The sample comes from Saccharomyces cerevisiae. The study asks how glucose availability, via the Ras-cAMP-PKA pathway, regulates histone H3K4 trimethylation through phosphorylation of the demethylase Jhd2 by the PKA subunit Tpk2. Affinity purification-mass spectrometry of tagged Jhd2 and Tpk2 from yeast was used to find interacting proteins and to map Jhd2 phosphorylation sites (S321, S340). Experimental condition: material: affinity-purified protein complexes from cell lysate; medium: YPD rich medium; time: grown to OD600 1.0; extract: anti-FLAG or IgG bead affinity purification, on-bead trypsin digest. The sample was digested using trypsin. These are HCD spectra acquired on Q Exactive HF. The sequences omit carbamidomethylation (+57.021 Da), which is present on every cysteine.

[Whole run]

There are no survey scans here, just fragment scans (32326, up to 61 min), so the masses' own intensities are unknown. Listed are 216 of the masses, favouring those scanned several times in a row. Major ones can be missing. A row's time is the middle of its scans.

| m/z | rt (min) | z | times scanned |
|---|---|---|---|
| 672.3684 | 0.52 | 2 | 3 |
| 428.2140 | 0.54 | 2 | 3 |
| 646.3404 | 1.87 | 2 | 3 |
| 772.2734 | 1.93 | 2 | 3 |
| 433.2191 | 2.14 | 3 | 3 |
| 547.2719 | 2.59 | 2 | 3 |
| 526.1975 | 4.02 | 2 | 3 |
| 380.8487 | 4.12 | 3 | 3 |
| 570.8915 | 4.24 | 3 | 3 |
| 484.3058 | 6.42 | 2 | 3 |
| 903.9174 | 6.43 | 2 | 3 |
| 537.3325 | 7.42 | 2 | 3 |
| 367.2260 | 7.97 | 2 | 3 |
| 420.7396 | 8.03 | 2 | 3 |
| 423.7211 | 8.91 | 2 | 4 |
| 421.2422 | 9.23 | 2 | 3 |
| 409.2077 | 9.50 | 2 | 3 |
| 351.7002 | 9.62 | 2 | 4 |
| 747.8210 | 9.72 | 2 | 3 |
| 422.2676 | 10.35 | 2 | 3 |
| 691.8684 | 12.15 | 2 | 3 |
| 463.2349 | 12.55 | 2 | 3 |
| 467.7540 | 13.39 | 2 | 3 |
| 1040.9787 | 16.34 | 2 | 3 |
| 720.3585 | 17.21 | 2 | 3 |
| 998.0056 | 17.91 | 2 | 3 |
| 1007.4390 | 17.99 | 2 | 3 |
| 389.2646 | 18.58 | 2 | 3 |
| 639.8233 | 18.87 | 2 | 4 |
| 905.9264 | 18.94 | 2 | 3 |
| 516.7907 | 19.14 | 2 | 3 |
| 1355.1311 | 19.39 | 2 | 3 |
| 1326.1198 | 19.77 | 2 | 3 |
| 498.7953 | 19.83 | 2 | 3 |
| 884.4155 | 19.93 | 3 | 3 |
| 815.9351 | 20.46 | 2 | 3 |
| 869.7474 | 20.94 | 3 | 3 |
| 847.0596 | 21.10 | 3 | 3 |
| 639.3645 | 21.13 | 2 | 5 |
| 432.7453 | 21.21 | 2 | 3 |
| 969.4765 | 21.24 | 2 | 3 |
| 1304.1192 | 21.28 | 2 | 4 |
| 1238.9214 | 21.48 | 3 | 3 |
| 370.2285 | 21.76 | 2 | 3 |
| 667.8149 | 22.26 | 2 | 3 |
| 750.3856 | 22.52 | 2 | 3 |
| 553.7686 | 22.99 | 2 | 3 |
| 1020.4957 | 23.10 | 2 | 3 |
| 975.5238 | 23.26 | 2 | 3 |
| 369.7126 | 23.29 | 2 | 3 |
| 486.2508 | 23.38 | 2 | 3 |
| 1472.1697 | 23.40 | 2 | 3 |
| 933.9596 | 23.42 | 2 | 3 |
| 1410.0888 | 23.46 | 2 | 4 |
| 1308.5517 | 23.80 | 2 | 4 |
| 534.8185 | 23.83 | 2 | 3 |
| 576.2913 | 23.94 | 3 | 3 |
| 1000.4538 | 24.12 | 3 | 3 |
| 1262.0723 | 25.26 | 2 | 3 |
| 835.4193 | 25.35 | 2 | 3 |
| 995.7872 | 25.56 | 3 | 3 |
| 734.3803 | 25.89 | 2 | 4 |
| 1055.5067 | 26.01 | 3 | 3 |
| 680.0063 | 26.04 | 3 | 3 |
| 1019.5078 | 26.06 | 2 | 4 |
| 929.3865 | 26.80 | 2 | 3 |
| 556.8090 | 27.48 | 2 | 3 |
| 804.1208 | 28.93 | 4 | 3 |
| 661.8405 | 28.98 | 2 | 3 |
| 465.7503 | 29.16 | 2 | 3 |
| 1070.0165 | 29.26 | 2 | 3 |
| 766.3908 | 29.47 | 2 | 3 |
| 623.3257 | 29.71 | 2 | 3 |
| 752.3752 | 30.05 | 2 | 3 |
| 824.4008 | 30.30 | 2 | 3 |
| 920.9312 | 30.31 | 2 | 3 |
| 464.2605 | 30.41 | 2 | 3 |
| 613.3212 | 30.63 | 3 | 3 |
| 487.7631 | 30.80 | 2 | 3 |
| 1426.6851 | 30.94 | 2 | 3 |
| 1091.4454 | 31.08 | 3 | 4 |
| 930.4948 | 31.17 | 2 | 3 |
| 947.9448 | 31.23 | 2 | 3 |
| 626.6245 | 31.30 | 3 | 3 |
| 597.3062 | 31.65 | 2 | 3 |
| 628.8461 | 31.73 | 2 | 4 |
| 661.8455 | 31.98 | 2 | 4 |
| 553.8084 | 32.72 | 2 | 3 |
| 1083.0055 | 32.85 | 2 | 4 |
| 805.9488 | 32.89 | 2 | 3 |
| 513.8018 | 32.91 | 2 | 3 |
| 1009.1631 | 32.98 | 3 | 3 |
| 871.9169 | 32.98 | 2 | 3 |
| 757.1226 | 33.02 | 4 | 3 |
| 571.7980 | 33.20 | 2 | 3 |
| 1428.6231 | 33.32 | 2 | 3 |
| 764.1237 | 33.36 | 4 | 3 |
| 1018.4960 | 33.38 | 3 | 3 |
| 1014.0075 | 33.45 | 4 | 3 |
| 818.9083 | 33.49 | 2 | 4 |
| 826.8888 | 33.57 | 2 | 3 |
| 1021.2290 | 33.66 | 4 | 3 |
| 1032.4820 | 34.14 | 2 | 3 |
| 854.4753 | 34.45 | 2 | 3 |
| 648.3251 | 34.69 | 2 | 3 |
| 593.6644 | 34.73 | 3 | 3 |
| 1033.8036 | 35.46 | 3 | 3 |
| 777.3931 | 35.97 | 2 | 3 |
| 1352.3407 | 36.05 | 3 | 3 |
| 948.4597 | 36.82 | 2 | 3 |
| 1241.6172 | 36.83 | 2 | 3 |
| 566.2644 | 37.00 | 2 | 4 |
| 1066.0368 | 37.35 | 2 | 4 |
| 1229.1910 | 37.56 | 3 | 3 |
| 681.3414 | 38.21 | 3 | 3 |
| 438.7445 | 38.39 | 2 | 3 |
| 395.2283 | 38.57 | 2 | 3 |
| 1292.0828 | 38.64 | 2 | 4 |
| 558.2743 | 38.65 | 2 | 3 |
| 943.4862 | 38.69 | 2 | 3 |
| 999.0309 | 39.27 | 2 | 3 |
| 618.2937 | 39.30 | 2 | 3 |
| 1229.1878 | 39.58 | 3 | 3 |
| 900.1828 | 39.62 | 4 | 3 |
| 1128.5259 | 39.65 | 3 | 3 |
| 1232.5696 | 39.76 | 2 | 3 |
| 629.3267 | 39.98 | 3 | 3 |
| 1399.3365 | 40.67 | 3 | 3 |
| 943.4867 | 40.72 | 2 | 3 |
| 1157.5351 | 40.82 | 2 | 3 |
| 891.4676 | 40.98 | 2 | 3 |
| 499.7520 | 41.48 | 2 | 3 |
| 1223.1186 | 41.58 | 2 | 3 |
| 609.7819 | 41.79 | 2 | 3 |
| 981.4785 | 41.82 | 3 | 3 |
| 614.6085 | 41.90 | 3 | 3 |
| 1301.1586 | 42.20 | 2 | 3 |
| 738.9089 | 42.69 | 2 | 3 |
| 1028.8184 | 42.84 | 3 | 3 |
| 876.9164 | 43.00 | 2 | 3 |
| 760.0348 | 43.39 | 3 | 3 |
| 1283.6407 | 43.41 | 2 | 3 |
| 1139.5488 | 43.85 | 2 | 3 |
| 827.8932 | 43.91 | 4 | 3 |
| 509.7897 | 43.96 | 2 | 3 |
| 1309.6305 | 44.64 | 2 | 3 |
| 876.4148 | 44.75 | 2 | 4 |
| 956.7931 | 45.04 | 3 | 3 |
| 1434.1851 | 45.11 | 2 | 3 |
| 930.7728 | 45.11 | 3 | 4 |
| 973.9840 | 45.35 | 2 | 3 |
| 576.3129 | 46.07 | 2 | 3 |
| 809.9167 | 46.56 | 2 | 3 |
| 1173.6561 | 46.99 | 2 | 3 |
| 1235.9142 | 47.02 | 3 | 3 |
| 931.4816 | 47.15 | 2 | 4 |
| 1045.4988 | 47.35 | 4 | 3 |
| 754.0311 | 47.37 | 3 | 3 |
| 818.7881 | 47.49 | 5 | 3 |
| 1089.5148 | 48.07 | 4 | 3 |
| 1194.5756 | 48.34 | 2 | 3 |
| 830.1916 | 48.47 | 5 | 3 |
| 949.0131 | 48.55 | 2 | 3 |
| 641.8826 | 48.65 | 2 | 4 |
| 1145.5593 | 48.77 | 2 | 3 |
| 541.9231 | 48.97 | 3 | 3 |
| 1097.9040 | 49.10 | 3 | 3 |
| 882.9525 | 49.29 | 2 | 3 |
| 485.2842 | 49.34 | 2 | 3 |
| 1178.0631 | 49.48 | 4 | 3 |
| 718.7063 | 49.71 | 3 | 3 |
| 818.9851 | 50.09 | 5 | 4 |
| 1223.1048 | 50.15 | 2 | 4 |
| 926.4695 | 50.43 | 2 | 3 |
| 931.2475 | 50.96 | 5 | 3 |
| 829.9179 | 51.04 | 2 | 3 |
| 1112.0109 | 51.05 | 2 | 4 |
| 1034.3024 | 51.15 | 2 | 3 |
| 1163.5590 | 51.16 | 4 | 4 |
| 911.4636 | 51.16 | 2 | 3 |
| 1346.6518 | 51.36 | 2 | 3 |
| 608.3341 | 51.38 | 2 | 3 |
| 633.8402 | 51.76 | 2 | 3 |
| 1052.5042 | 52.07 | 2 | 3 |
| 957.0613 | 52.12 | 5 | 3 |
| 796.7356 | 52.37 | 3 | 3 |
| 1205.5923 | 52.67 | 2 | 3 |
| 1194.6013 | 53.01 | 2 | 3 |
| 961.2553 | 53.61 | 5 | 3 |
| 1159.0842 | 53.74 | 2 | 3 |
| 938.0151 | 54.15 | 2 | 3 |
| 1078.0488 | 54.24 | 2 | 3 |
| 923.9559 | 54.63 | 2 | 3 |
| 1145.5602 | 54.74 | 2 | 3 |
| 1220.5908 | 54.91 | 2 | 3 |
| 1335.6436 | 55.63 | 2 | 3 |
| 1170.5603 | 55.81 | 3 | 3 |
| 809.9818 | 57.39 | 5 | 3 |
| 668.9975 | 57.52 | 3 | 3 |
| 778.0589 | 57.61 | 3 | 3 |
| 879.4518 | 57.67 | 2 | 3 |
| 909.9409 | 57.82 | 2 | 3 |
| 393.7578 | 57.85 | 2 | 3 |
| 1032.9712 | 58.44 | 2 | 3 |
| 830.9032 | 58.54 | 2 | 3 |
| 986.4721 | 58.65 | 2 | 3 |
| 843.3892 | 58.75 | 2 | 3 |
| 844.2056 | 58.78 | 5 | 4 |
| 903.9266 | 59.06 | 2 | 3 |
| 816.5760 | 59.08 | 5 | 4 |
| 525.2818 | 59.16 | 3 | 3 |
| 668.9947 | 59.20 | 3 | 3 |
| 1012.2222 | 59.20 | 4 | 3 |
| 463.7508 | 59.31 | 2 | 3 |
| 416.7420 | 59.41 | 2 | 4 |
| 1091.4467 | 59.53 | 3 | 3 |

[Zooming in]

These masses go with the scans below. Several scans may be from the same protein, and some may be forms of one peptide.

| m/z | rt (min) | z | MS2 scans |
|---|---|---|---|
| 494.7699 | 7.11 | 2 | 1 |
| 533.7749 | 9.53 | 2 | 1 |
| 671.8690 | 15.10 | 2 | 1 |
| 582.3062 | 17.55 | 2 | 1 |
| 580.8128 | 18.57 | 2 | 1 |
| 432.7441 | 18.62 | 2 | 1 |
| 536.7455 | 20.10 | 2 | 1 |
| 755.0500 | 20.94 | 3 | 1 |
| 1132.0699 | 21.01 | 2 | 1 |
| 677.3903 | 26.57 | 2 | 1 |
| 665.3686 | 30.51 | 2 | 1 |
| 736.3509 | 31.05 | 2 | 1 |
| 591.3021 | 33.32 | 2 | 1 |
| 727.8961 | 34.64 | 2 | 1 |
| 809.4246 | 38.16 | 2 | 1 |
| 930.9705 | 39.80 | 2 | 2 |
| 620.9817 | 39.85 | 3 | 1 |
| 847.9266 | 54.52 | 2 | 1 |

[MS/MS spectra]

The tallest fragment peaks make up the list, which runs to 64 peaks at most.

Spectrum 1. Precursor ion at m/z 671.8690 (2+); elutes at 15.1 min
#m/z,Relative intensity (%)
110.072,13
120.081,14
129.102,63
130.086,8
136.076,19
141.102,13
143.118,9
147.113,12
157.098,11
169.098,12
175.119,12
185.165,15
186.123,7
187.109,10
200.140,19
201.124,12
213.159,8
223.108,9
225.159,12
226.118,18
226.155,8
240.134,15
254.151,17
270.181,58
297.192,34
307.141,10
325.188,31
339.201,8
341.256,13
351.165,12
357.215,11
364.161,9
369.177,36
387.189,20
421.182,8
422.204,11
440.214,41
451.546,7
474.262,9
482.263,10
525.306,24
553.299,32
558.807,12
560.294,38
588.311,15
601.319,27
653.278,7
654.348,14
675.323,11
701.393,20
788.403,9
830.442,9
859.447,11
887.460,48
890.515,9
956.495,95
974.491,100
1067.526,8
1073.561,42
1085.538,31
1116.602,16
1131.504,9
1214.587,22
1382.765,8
Top candidate: VGIVSGELNNAAAK
Assignment confidence: 0.99
From: Serine--tRNA ligase, cytoplasmic (SES1, P07284)
Assignments: a2 (129.102), y1-NH3 (130.086), y1 (147.113), b2 (157.098), y2-H2O (200.140), y2-NH3 (201.124), b3 (270.181), internal GIVS (357.215), internal SGEL (387.189), y5 (474.262), y6 (588.311), y7 (701.393), y8 (830.442), y9 (887.460), y10 (974.491), y11 (1073.561)

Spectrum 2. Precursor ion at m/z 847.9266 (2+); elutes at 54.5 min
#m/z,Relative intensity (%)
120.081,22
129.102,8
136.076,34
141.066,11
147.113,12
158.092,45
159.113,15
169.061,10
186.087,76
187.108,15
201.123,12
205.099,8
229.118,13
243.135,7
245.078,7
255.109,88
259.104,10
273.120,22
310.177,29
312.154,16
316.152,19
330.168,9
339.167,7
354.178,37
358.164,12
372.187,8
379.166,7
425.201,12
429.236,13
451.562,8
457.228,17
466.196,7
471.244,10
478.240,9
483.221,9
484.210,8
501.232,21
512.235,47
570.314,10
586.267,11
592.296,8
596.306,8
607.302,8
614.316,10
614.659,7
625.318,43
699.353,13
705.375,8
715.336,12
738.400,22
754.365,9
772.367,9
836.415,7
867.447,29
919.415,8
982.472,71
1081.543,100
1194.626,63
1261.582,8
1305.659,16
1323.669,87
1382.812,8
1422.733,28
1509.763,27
Top candidate: NASVEIVDEIISDYK
Assignment confidence: 0.99
From: Serine--tRNA ligase, cytoplasmic (SES1, P07284)
Assignments: y1-H2O (129.102), Imm-Y (136.076), y1 (147.113), a2 (158.092), internal SV-CO (159.113), b2-NH3 (169.061), b2 (186.087), internal SV (187.108), internal IS (201.123), internal VE (229.118), internal EI (243.135), internal DE (245.078), b3-H2O (255.109), b3 (273.120), y2 (310.177), internal SVE (316.152), b4-H2O (354.178), b4 (372.187), y3 (425.201), internal SVEI (429.236), internal EIVD (457.228), internal DEII (471.244), b5-H2O (483.221), b5-NH3 (484.210), b5 (501.232), y4 (512.235), b6-H2O (596.306), y5-H2O (607.302), b6 (614.316), y5 (625.318), y6 (738.400), y7 (867.447), y8 (982.472), y9 (1081.543), y10 (1194.626), y11-H2O (1305.659), y11 (1323.669), y12 (1422.733), y13 (1509.763)

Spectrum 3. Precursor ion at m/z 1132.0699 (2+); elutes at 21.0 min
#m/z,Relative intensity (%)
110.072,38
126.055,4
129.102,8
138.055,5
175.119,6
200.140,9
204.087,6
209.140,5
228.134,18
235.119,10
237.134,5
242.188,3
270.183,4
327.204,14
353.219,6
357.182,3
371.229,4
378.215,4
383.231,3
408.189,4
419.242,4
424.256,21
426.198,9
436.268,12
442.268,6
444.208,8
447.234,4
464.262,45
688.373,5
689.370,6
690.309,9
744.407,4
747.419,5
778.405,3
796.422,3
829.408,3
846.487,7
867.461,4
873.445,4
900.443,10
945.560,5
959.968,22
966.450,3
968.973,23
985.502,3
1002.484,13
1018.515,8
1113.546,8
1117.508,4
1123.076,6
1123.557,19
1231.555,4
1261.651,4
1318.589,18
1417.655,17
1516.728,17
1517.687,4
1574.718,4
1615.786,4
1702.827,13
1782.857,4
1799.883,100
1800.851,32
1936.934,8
Top candidate: NIVHPSVVVSNDEENNELVR
Assignment confidence: 0.99
From: Serine--tRNA ligase, cytoplasmic (SES1, P07284)
Assignments: Imm-H (110.072), y1 (175.119), a2 (200.140), internal VH-CO (209.140), b2 (228.134), internal HP (235.119), internal VH (237.134), b3 (327.204), internal PSVV (383.231), a4 (436.268), b4-NH3 (447.234), b4 (464.262), y6 (744.407), b7 (747.419), b8 (846.487), y7 (873.445), y16^2 (900.443), b9 (945.560), y17-H2O^2 (959.968), y17^2 (968.973), y8 (1002.484), y18^2 (1018.515), y9 (1117.508), parent-H2O^2 (1123.076), parent-NH3^2 (1123.557), y10 (1231.555), b12 (1261.651), y11 (1318.589), y12 (1417.655), y13 (1516.728), y14 (1615.786), y15 (1702.827), y16-NH3 (1782.857), y16 (1799.883), y17 (1936.934)

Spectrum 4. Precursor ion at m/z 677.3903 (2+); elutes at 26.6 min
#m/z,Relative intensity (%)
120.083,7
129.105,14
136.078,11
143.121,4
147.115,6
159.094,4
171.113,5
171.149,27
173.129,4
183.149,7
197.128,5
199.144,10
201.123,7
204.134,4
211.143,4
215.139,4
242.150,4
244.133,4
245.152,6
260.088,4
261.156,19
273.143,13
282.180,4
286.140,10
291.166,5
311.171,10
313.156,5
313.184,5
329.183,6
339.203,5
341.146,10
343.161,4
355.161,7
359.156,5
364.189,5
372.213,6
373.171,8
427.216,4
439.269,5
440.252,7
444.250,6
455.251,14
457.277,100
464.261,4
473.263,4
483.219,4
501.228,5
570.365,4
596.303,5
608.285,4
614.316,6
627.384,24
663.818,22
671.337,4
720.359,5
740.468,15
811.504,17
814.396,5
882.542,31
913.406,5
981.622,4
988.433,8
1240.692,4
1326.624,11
Top candidate: IGDSVAAIGIPVNK
Assignment confidence: 0.99
From: Cytochrome b-c1 complex subunit 2, mitochondrial (QCR2, P07257)
Assignments: a2 (143.121), y1 (147.115), b2 (171.113), internal IP-CO (183.149), internal PV (197.128), internal IP (211.143), internal VAA (242.150), y2-NH3 (244.133), internal GDS (260.088), y2 (261.156), b3 (286.140), internal PVN (311.171), internal SVAA (329.183), b4-H2O (355.161), internal GDSV (359.156), b4 (373.171), y4-H2O (439.269), y4-NH3 (440.252), y4 (457.277), y5 (570.365), b7-H2O (596.303), b7 (614.316), y6 (627.384), y7 (740.468), y8 (811.504), y9 (882.542), y13 (1240.692)

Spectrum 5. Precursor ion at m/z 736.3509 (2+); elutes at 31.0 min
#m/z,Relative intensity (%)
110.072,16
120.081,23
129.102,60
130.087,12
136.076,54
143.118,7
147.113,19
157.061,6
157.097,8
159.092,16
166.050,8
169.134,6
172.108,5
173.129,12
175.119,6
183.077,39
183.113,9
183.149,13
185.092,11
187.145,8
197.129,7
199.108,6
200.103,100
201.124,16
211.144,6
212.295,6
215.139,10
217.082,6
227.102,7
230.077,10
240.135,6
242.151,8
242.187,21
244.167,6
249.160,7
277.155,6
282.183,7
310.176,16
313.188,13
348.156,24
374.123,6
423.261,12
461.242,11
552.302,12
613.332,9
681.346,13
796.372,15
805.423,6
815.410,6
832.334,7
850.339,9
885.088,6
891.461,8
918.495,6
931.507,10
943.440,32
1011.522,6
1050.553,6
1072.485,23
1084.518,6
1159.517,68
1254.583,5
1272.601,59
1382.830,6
Top candidate: AQLSEFDEELYK
Assignment confidence: 0.99
From: Serine--tRNA ligase, cytoplasmic (SES1, P07284)
Assignments: Imm-F (120.081), y1-H2O (129.102), y1-NH3 (130.087), Imm-Y (136.076), y1 (147.113), a2 (172.108), internal LS-CO (173.129), b2-NH3 (183.077), internal LS-H2O (183.113), b2 (200.103), internal LS (201.124), internal SE (217.082), internal QL (242.151), internal LY-CO (249.160), internal LY (277.155), y2 (310.176), b3 (313.188), internal DEE (374.123), y3 (423.261), y4 (552.302), y5 (681.346), y6 (796.372), y7 (943.440), y8 (1072.485), y9 (1159.517), y10-H2O (1254.583), y10 (1272.601)

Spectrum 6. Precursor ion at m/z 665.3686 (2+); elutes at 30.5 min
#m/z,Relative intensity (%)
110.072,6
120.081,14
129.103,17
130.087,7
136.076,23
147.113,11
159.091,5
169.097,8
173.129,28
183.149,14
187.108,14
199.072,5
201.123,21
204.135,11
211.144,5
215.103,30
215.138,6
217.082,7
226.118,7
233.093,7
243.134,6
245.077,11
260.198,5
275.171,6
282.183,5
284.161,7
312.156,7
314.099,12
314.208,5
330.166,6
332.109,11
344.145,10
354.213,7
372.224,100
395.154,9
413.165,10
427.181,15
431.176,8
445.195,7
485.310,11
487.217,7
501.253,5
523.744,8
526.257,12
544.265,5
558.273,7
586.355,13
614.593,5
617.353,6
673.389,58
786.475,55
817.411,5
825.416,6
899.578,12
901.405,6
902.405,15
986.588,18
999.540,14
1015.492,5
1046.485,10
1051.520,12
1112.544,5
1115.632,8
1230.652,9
Top candidate: VDESLLSTLPAGK
Assignment confidence: 0.99
From: Cytochrome b-c1 complex subunit 2, mitochondrial (QCR2, P07257)
Assignments: y1-H2O (129.103), y1-NH3 (130.087), y1 (147.113), internal PA (169.097), internal SL-CO (173.129), internal LP-CO (183.149), a2 (187.108), internal ES-H2O (199.072), internal SL (201.123), y2 (204.135), internal LP (211.144), b2 (215.103), internal TL (215.138), internal ES (217.082), internal PAG (226.118), internal DE (245.077), y3 (275.171), internal LPA (282.183), internal ESL-H2O (312.156), internal DES-H2O (314.099), internal SLL (314.208), internal ESL (330.166), internal DES (332.109), b3 (344.145), y4-H2O (354.213), y4 (372.224), b4-H2O (413.165), b4 (431.176), internal DESL (445.195), y5 (485.310), b5 (544.265), y6 (586.355), y7 (673.389), y8 (786.475), y10 (986.588), y11 (1115.632), y12 (1230.652)

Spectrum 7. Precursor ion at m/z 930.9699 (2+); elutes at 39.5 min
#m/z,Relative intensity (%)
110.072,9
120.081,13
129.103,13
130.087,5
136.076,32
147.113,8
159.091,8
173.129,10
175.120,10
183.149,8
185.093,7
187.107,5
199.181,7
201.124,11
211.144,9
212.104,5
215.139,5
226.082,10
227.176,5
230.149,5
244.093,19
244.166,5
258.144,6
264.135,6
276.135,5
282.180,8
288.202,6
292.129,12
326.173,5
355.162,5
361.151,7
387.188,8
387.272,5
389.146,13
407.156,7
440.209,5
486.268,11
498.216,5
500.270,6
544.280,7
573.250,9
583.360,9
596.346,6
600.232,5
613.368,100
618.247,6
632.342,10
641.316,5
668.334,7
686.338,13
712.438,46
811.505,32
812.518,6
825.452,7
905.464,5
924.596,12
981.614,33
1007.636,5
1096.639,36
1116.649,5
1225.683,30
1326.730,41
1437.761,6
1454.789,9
Top candidate: ENYQTEDGLVVPEVLR
Assignment confidence: 0.99
From: Serine--tRNA ligase, cytoplasmic (SES1, P07284)
Assignments: Imm-Y (136.076), y1 (175.120), b2-H2O (226.082), b2 (244.093), internal YQ-CO (264.135), y2 (288.202), internal YQ (292.129), internal VPE (326.173), y3 (387.272), b3-H2O (389.146), b3 (407.156), y5-NH3 (596.346), y5 (613.368), b5-H2O (618.247), y6 (712.438), y7 (811.505), y8 (924.596), y9 (981.614), y10 (1096.639), y11 (1225.683), y12 (1326.730), y13-NH3 (1437.761), y13 (1454.789)

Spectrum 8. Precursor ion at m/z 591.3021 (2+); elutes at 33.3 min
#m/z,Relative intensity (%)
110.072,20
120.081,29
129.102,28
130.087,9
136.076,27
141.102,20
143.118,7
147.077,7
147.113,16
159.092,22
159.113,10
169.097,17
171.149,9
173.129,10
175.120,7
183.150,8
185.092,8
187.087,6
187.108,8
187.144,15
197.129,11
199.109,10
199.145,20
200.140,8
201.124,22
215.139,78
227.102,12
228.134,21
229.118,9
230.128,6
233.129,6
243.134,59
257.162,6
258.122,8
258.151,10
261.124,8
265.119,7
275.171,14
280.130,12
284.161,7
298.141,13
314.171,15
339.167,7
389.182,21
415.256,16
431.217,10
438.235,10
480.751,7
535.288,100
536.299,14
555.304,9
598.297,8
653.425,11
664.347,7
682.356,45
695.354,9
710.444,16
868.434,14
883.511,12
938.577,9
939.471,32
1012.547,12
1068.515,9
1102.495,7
Top candidate: LEAWFPYQK
Assignment confidence: 0.99
From: Serine--tRNA ligase, cytoplasmic (SES1, P07284)
Assignments: Imm-F (120.081), y1-H2O (129.102), y1-NH3 (130.087), Imm-Y (136.076), y1 (147.113), Imm-W (159.092), a2 (215.139), internal AW-CO (230.128), internal PY-CO (233.129), b2 (243.134), y2-H2O (257.162), internal AW (258.122), internal PY (261.124), y2 (275.171), b3 (314.171), internal PYQ (389.182), y3 (438.235), y4 (535.288), y5 (682.356), y6 (868.434), y7 (939.471), y8 (1068.515)

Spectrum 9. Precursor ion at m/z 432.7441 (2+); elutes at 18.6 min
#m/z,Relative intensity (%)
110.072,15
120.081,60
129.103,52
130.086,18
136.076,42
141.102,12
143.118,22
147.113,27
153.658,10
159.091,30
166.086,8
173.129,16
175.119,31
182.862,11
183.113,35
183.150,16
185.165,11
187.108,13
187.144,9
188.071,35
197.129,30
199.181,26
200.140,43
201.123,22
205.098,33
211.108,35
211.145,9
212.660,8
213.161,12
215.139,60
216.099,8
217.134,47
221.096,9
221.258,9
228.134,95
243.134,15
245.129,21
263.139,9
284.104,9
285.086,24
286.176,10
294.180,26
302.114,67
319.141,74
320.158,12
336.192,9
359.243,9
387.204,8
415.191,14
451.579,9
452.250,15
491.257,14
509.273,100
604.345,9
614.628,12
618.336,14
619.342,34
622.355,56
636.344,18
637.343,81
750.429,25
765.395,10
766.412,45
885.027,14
Top candidate: ELLGGTFK
Assignment confidence: 0.95
From: Cytochrome b-c1 complex subunit 2, mitochondrial (QCR2, P07257)
Assignments: Imm-F (120.081), y1-H2O (129.103), y1-NH3 (130.086), y1 (147.113), a2 (215.139), internal GGT (216.099), internal LGG (228.134), b2 (243.134), y2 (294.180), y4 (452.250), y5-H2O (491.257), y5 (509.273), y6-H2O (604.345), y6 (622.355)

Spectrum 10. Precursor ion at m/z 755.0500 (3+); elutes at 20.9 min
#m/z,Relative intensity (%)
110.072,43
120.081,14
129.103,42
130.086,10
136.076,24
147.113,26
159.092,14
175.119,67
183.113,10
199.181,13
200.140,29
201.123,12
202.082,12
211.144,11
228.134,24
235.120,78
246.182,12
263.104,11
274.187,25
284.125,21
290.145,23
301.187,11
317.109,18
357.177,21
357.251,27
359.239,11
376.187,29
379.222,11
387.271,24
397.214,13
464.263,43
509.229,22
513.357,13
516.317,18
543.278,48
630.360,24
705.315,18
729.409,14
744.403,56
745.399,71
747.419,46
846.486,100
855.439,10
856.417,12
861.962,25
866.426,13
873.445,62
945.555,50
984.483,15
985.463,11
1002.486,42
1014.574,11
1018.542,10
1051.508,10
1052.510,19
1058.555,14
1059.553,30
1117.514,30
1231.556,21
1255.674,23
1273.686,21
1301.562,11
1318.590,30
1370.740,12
Same neutral mass as scan 3, at another charge and at about the same time. Shared peaks include that scan's b9, y1, y6, y7, y8, y9, y10 and y11.
Top candidate: NIVHPSVVVSNDEENNELVR
Assignment confidence: 0.99
From: Serine--tRNA ligase, cytoplasmic (SES1, P07284)
Assignments: Imm-H (110.072), y1 (175.119), a2 (200.140), internal SN (202.082), b2 (228.134), internal HP (235.120), y2 (274.187), internal SND (317.109), internal NEL (357.177), y3 (387.271), b4 (464.263), y4 (516.317), y5 (630.360), b7-H2O (729.409), y6 (744.403), b7 (747.419), b8 (846.486), y7-H2O (855.439), y7-NH3 (856.417), y7 (873.445), b9 (945.555), y8-H2O (984.483), y8-NH3 (985.463), y8 (1002.486), b10-H2O (1014.574), y9 (1117.514), y10 (1231.556), y11-NH3 (1301.562), y11 (1318.590)

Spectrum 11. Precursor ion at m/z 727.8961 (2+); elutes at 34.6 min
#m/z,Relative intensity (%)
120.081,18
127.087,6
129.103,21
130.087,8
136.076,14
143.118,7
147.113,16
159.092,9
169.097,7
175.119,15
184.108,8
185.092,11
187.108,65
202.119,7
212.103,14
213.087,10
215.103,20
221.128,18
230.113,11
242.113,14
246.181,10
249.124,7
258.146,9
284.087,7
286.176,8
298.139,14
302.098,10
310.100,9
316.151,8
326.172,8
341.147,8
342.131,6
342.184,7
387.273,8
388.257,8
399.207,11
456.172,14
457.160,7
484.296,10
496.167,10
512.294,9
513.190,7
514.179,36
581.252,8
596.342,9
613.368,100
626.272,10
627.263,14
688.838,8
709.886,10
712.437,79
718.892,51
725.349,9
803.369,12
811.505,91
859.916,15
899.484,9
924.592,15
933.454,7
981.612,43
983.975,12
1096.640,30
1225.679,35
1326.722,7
Relative to scan 7, the neutral mass is about 406.15 Da lighter. The peaks in common include scan 7's y5, y6, y7, y8, y9, y10, y11 and y12.
Top candidate: QTEDGLVVPEVLR
Assignment confidence: 0.99
From: Serine--tRNA ligase, cytoplasmic (SES1, P07284)
Assignments: y1 (175.119), a2 (202.119), b2-H2O (212.103), b2-NH3 (213.087), b2 (230.113), internal EDG-H2O (284.087), internal EDG (302.098), internal VPE (326.172), b3-H2O (341.147), b3-NH3 (342.131), y3 (387.273), b4-H2O (456.172), b4-NH3 (457.160), b5-H2O (513.190), b5-NH3 (514.179), y5-NH3 (596.342), y5 (613.368), b6-H2O (626.272), b6-NH3 (627.263), y6 (712.437), parent-H2O^2 (718.892), b7-H2O (725.349), y7 (811.505), y8 (924.592), y9 (981.612), y10 (1096.640), y11 (1225.679), y12 (1326.722)

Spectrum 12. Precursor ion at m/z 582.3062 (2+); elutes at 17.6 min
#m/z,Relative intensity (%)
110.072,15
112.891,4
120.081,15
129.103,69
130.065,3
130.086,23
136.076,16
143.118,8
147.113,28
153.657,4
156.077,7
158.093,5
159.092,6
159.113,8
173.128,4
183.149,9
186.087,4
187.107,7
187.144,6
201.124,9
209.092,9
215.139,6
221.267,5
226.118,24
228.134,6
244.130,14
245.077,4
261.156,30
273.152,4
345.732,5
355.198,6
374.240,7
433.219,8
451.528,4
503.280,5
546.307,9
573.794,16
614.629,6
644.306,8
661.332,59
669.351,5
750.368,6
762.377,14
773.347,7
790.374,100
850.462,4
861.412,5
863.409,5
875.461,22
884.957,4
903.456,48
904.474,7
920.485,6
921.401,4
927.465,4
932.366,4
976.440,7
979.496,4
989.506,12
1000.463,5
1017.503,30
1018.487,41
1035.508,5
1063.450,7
Top candidate: RFELDELNK
Assignment confidence: 0.99
From: Serine--tRNA ligase, cytoplasmic (SES1, P07284)
Assignments: Imm-F (120.081), y1-H2O (129.103), y1-NH3 (130.086), y1 (147.113), internal LN (228.134), y2-NH3 (244.130), internal DE (245.077), y2 (261.156), y3 (374.240), b3 (433.219), y4 (503.280), b4 (546.307), parent-NH3^2 (573.794), b5-NH3 (644.306), b5 (661.332), a6 (762.377), b6-NH3 (773.347), b6 (790.374), a7 (875.461), b7 (903.456), a8 (989.506), b8 (1017.503)

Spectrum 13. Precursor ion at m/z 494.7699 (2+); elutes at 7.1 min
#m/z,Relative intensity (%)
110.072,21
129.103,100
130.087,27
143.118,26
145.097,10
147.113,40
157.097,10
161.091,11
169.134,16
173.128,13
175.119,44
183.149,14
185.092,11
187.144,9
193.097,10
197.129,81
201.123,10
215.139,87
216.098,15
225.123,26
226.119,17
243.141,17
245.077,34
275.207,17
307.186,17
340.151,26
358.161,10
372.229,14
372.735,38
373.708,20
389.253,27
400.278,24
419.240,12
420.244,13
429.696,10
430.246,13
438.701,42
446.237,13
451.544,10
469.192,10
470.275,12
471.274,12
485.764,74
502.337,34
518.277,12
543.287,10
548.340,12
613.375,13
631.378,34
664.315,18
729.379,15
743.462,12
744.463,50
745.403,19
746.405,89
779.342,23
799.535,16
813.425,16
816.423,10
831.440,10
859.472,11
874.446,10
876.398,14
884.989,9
Top candidate: ELDELNKK
Assignment confidence: 0.99
From: Serine--tRNA ligase, cytoplasmic (SES1, P07284)
Assignments: y1-H2O (129.103), y1-NH3 (130.087), y1 (147.113), a2 (215.139), b2-H2O (225.123), internal DE (245.077), y2 (275.207), y5-H2O^2 (307.186), b3-H2O (340.151), b3 (358.161), y3-NH3 (372.229), y6^2 (373.708), y3 (389.253), y7^2 (430.246), b4-H2O (469.192), parent-H2O^2 (485.764), y4 (502.337), y5-H2O (613.375), y5 (631.378), y6-NH3 (729.379), y6 (746.405), y7 (859.472)

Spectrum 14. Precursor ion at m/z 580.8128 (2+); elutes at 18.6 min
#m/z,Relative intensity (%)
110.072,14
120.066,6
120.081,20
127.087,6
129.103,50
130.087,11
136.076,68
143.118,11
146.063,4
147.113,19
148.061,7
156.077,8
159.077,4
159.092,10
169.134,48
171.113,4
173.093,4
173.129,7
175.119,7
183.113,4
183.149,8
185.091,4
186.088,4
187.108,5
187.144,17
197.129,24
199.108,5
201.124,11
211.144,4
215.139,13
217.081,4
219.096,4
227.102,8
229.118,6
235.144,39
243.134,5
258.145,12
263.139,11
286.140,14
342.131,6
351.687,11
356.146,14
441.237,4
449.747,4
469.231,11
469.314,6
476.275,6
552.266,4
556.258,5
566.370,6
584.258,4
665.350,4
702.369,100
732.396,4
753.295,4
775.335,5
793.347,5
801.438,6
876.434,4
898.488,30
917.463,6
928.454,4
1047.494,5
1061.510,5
Top candidate: VYPVPEEISK
Assignment confidence: 0.99
From: F-actin-capping protein subunit alpha (CAP1, P28495)
Assignments: y1-H2O (129.103), y1-NH3 (130.087), Imm-Y (136.076), y1 (147.113), a2 (235.144), b2 (263.139), y6^2 (351.687), internal PEE (356.146), y8-NH3^2 (441.237), y8^2 (449.747), internal PEEI (469.231), y4 (476.275), internal PVPEE (552.266), internal PEEIS (556.258), internal PVPEEI (665.350), y6 (702.369), y7 (801.438), y8 (898.488)

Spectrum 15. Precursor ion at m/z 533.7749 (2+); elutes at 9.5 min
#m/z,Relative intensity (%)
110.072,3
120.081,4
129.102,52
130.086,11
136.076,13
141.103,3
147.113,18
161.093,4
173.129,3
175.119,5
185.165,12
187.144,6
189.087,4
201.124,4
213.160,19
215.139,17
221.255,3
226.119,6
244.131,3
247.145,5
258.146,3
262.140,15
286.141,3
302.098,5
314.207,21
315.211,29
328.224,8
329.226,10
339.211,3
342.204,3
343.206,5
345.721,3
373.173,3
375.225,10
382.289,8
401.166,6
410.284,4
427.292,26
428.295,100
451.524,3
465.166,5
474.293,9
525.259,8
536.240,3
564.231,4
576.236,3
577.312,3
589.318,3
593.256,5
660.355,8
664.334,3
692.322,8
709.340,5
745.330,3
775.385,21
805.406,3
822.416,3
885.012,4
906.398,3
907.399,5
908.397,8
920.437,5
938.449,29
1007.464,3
Top candidate: KYDADVLDK
Assignment confidence: 0.99
From: Large ribosomal subunit protein uL5A (RPL11A, P0C0W9) (or a close relative)
Assignments: y1-H2O (129.102), y1-NH3 (130.086), Imm-Y (136.076), y1 (147.113), y2-H2O (244.131), y2 (262.140), internal ADV (286.141), internal DAD (302.098), y3 (375.225), internal DADV (401.166), y4 (474.293), parent-NH3^2 (525.259), b5-NH3 (576.236), y5 (589.318), b5 (593.256), y6 (660.355), a6 (664.334), b6 (692.322), y7 (775.385), b7 (805.406), b8 (920.437), y8 (938.449)

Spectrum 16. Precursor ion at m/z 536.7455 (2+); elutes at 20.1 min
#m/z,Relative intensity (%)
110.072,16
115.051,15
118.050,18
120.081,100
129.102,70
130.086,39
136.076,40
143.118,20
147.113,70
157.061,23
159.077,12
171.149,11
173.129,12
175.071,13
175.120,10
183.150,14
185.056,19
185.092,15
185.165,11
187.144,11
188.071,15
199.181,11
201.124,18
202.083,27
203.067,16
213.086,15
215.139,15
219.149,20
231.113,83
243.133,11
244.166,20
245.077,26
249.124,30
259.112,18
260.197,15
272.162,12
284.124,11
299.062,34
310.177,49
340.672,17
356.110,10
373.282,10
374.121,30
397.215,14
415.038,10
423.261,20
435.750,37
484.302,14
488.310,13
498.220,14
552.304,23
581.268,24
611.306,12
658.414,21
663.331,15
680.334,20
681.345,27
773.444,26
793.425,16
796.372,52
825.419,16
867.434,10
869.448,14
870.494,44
Against scan 5, this peptide measures about 399.21 Da lighter. The peaks in common include that scan's y1, y2, y3, y4, y5 and y6.
Top candidate: EFDEELYK
Assignment confidence: 0.99
From: Serine--tRNA ligase, cytoplasmic (SES1, P07284)
Assignments: Imm-F (120.081), y1-H2O (129.102), y1-NH3 (130.086), Imm-Y (136.076), y1 (147.113), a2 (249.124), y2 (310.177), internal DEE-H2O (356.110), internal DEE (374.121), y3 (423.261), y4 (552.304), y5-H2O (663.331), y5 (681.345), y6 (796.372)

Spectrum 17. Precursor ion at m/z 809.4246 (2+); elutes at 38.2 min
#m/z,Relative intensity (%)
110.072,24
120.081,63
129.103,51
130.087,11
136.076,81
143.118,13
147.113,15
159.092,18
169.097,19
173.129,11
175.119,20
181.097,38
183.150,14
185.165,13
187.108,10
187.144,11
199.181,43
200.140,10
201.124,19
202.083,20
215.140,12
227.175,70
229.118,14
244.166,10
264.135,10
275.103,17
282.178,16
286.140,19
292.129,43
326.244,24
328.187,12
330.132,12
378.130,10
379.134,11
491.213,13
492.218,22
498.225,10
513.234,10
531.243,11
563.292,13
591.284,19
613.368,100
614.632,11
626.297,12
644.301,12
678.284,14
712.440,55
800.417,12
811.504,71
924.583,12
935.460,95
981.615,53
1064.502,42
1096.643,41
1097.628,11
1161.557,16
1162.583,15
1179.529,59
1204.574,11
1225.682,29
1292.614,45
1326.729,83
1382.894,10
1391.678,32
Against scan 11, the neutral mass is about 163.06 Da heavier. Recurring here: scan 11's y5, y6, y7, y8, y9, y10, y11 and y12.
Top candidate: YQTEDGLVVPEVLR
Assignment confidence: 0.99
From: Serine--tRNA ligase, cytoplasmic (SES1, P07284)
Assignments: Imm-Y (136.076), y1 (175.119), a2 (264.135), b2-NH3 (275.103), internal DGL (286.140), b2 (292.129), y5 (613.368), y6 (712.440), parent-H2O^2 (800.417), y7 (811.504), y8 (924.583), y9 (981.615), y10 (1096.643), y11 (1225.682), y12 (1326.729)

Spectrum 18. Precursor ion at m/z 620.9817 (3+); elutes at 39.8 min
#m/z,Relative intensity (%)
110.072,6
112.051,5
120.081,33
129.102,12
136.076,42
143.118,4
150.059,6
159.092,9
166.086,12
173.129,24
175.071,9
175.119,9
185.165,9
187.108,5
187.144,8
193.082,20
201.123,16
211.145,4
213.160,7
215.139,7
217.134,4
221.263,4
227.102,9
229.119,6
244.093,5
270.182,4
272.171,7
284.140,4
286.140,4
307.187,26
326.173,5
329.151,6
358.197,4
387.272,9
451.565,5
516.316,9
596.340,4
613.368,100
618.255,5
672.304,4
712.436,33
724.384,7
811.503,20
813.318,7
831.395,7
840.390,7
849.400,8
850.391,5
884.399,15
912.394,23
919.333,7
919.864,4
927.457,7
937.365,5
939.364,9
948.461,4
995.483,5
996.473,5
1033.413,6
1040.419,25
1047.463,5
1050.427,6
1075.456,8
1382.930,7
The same neutral mass as scan 7, at another charge and at about the same time. Shared peaks include that scan's b2, y1, y3, y5, y6 and y7.
Top candidate: ENYQTEDGLVVPEVLR
Assignment confidence: 0.99
From: Serine--tRNA ligase, cytoplasmic (SES1, P07284)
Assignments: Imm-Y (136.076), y1 (175.119), internal LV-CO (185.165), internal EV-CO (201.123), internal LV (213.160), internal PE (227.102), internal EV (229.119), b2 (244.093), internal GLV (270.182), internal DGL (286.140), y5^2 (307.187), internal VPE (326.173), y3 (387.272), y4 (516.316), y5-NH3 (596.340), y5 (613.368), b5-H2O (618.255), y6 (712.436), y7 (811.503), b8 (937.365), b9-NH3 (1033.413), b9 (1050.427)

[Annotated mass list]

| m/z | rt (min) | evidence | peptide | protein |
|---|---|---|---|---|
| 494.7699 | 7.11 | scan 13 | ELDELNKK | SES1 |
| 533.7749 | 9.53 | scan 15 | KYDADVLDK | RPL11A (or a close relative) |
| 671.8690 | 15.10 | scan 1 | VGIVSGELNNAAAK | SES1 |
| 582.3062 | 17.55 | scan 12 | RFELDELNK | SES1 |
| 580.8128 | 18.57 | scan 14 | VYPVPEEISK | CAP1 |
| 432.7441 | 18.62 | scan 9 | ELLGGTFK | QCR2 |
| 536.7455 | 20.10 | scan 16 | EFDEELYK | SES1 |
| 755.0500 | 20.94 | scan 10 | NIVHPSVVVSNDEENNELVR | SES1 |
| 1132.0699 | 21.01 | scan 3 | NIVHPSVVVSNDEENNELVR | SES1 |
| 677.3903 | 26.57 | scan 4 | IGDSVAAIGIPVNK | QCR2 |
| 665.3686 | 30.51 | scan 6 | VDESLLSTLPAGK | QCR2 |
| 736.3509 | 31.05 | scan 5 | AQLSEFDEELYK | SES1 |
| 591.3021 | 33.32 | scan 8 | LEAWFPYQK | SES1 |
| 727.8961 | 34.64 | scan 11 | QTEDGLVVPEVLR | SES1 |
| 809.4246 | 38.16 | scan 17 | YQTEDGLVVPEVLR | SES1 |
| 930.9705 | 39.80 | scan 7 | ENYQTEDGLVVPEVLR | SES1 |
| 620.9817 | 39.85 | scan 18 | ENYQTEDGLVVPEVLR | SES1 |
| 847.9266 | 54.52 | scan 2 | NASVEIVDEIISDYK | SES1 |

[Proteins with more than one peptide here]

- Scans 1, 2, 3, 5, 7, 8, 10, 11, 12, 13, 16, 17 and 18: 11 peptides of Serine--tRNA ligase, cytoplasmic (SES1, P07284). These scans cover residues 26-40, 46-55, 110-129, 222-233, 337-350, 354-362 and 417-432 of its 462 residues.
- Scans 4, 6 and 9: 3 peptides of Cytochrome b-c1 complex subunit 2, mitochondrial (QCR2, P07257). These scans cover residues 72-79, 201-213 and 234-247 of its 368 residues.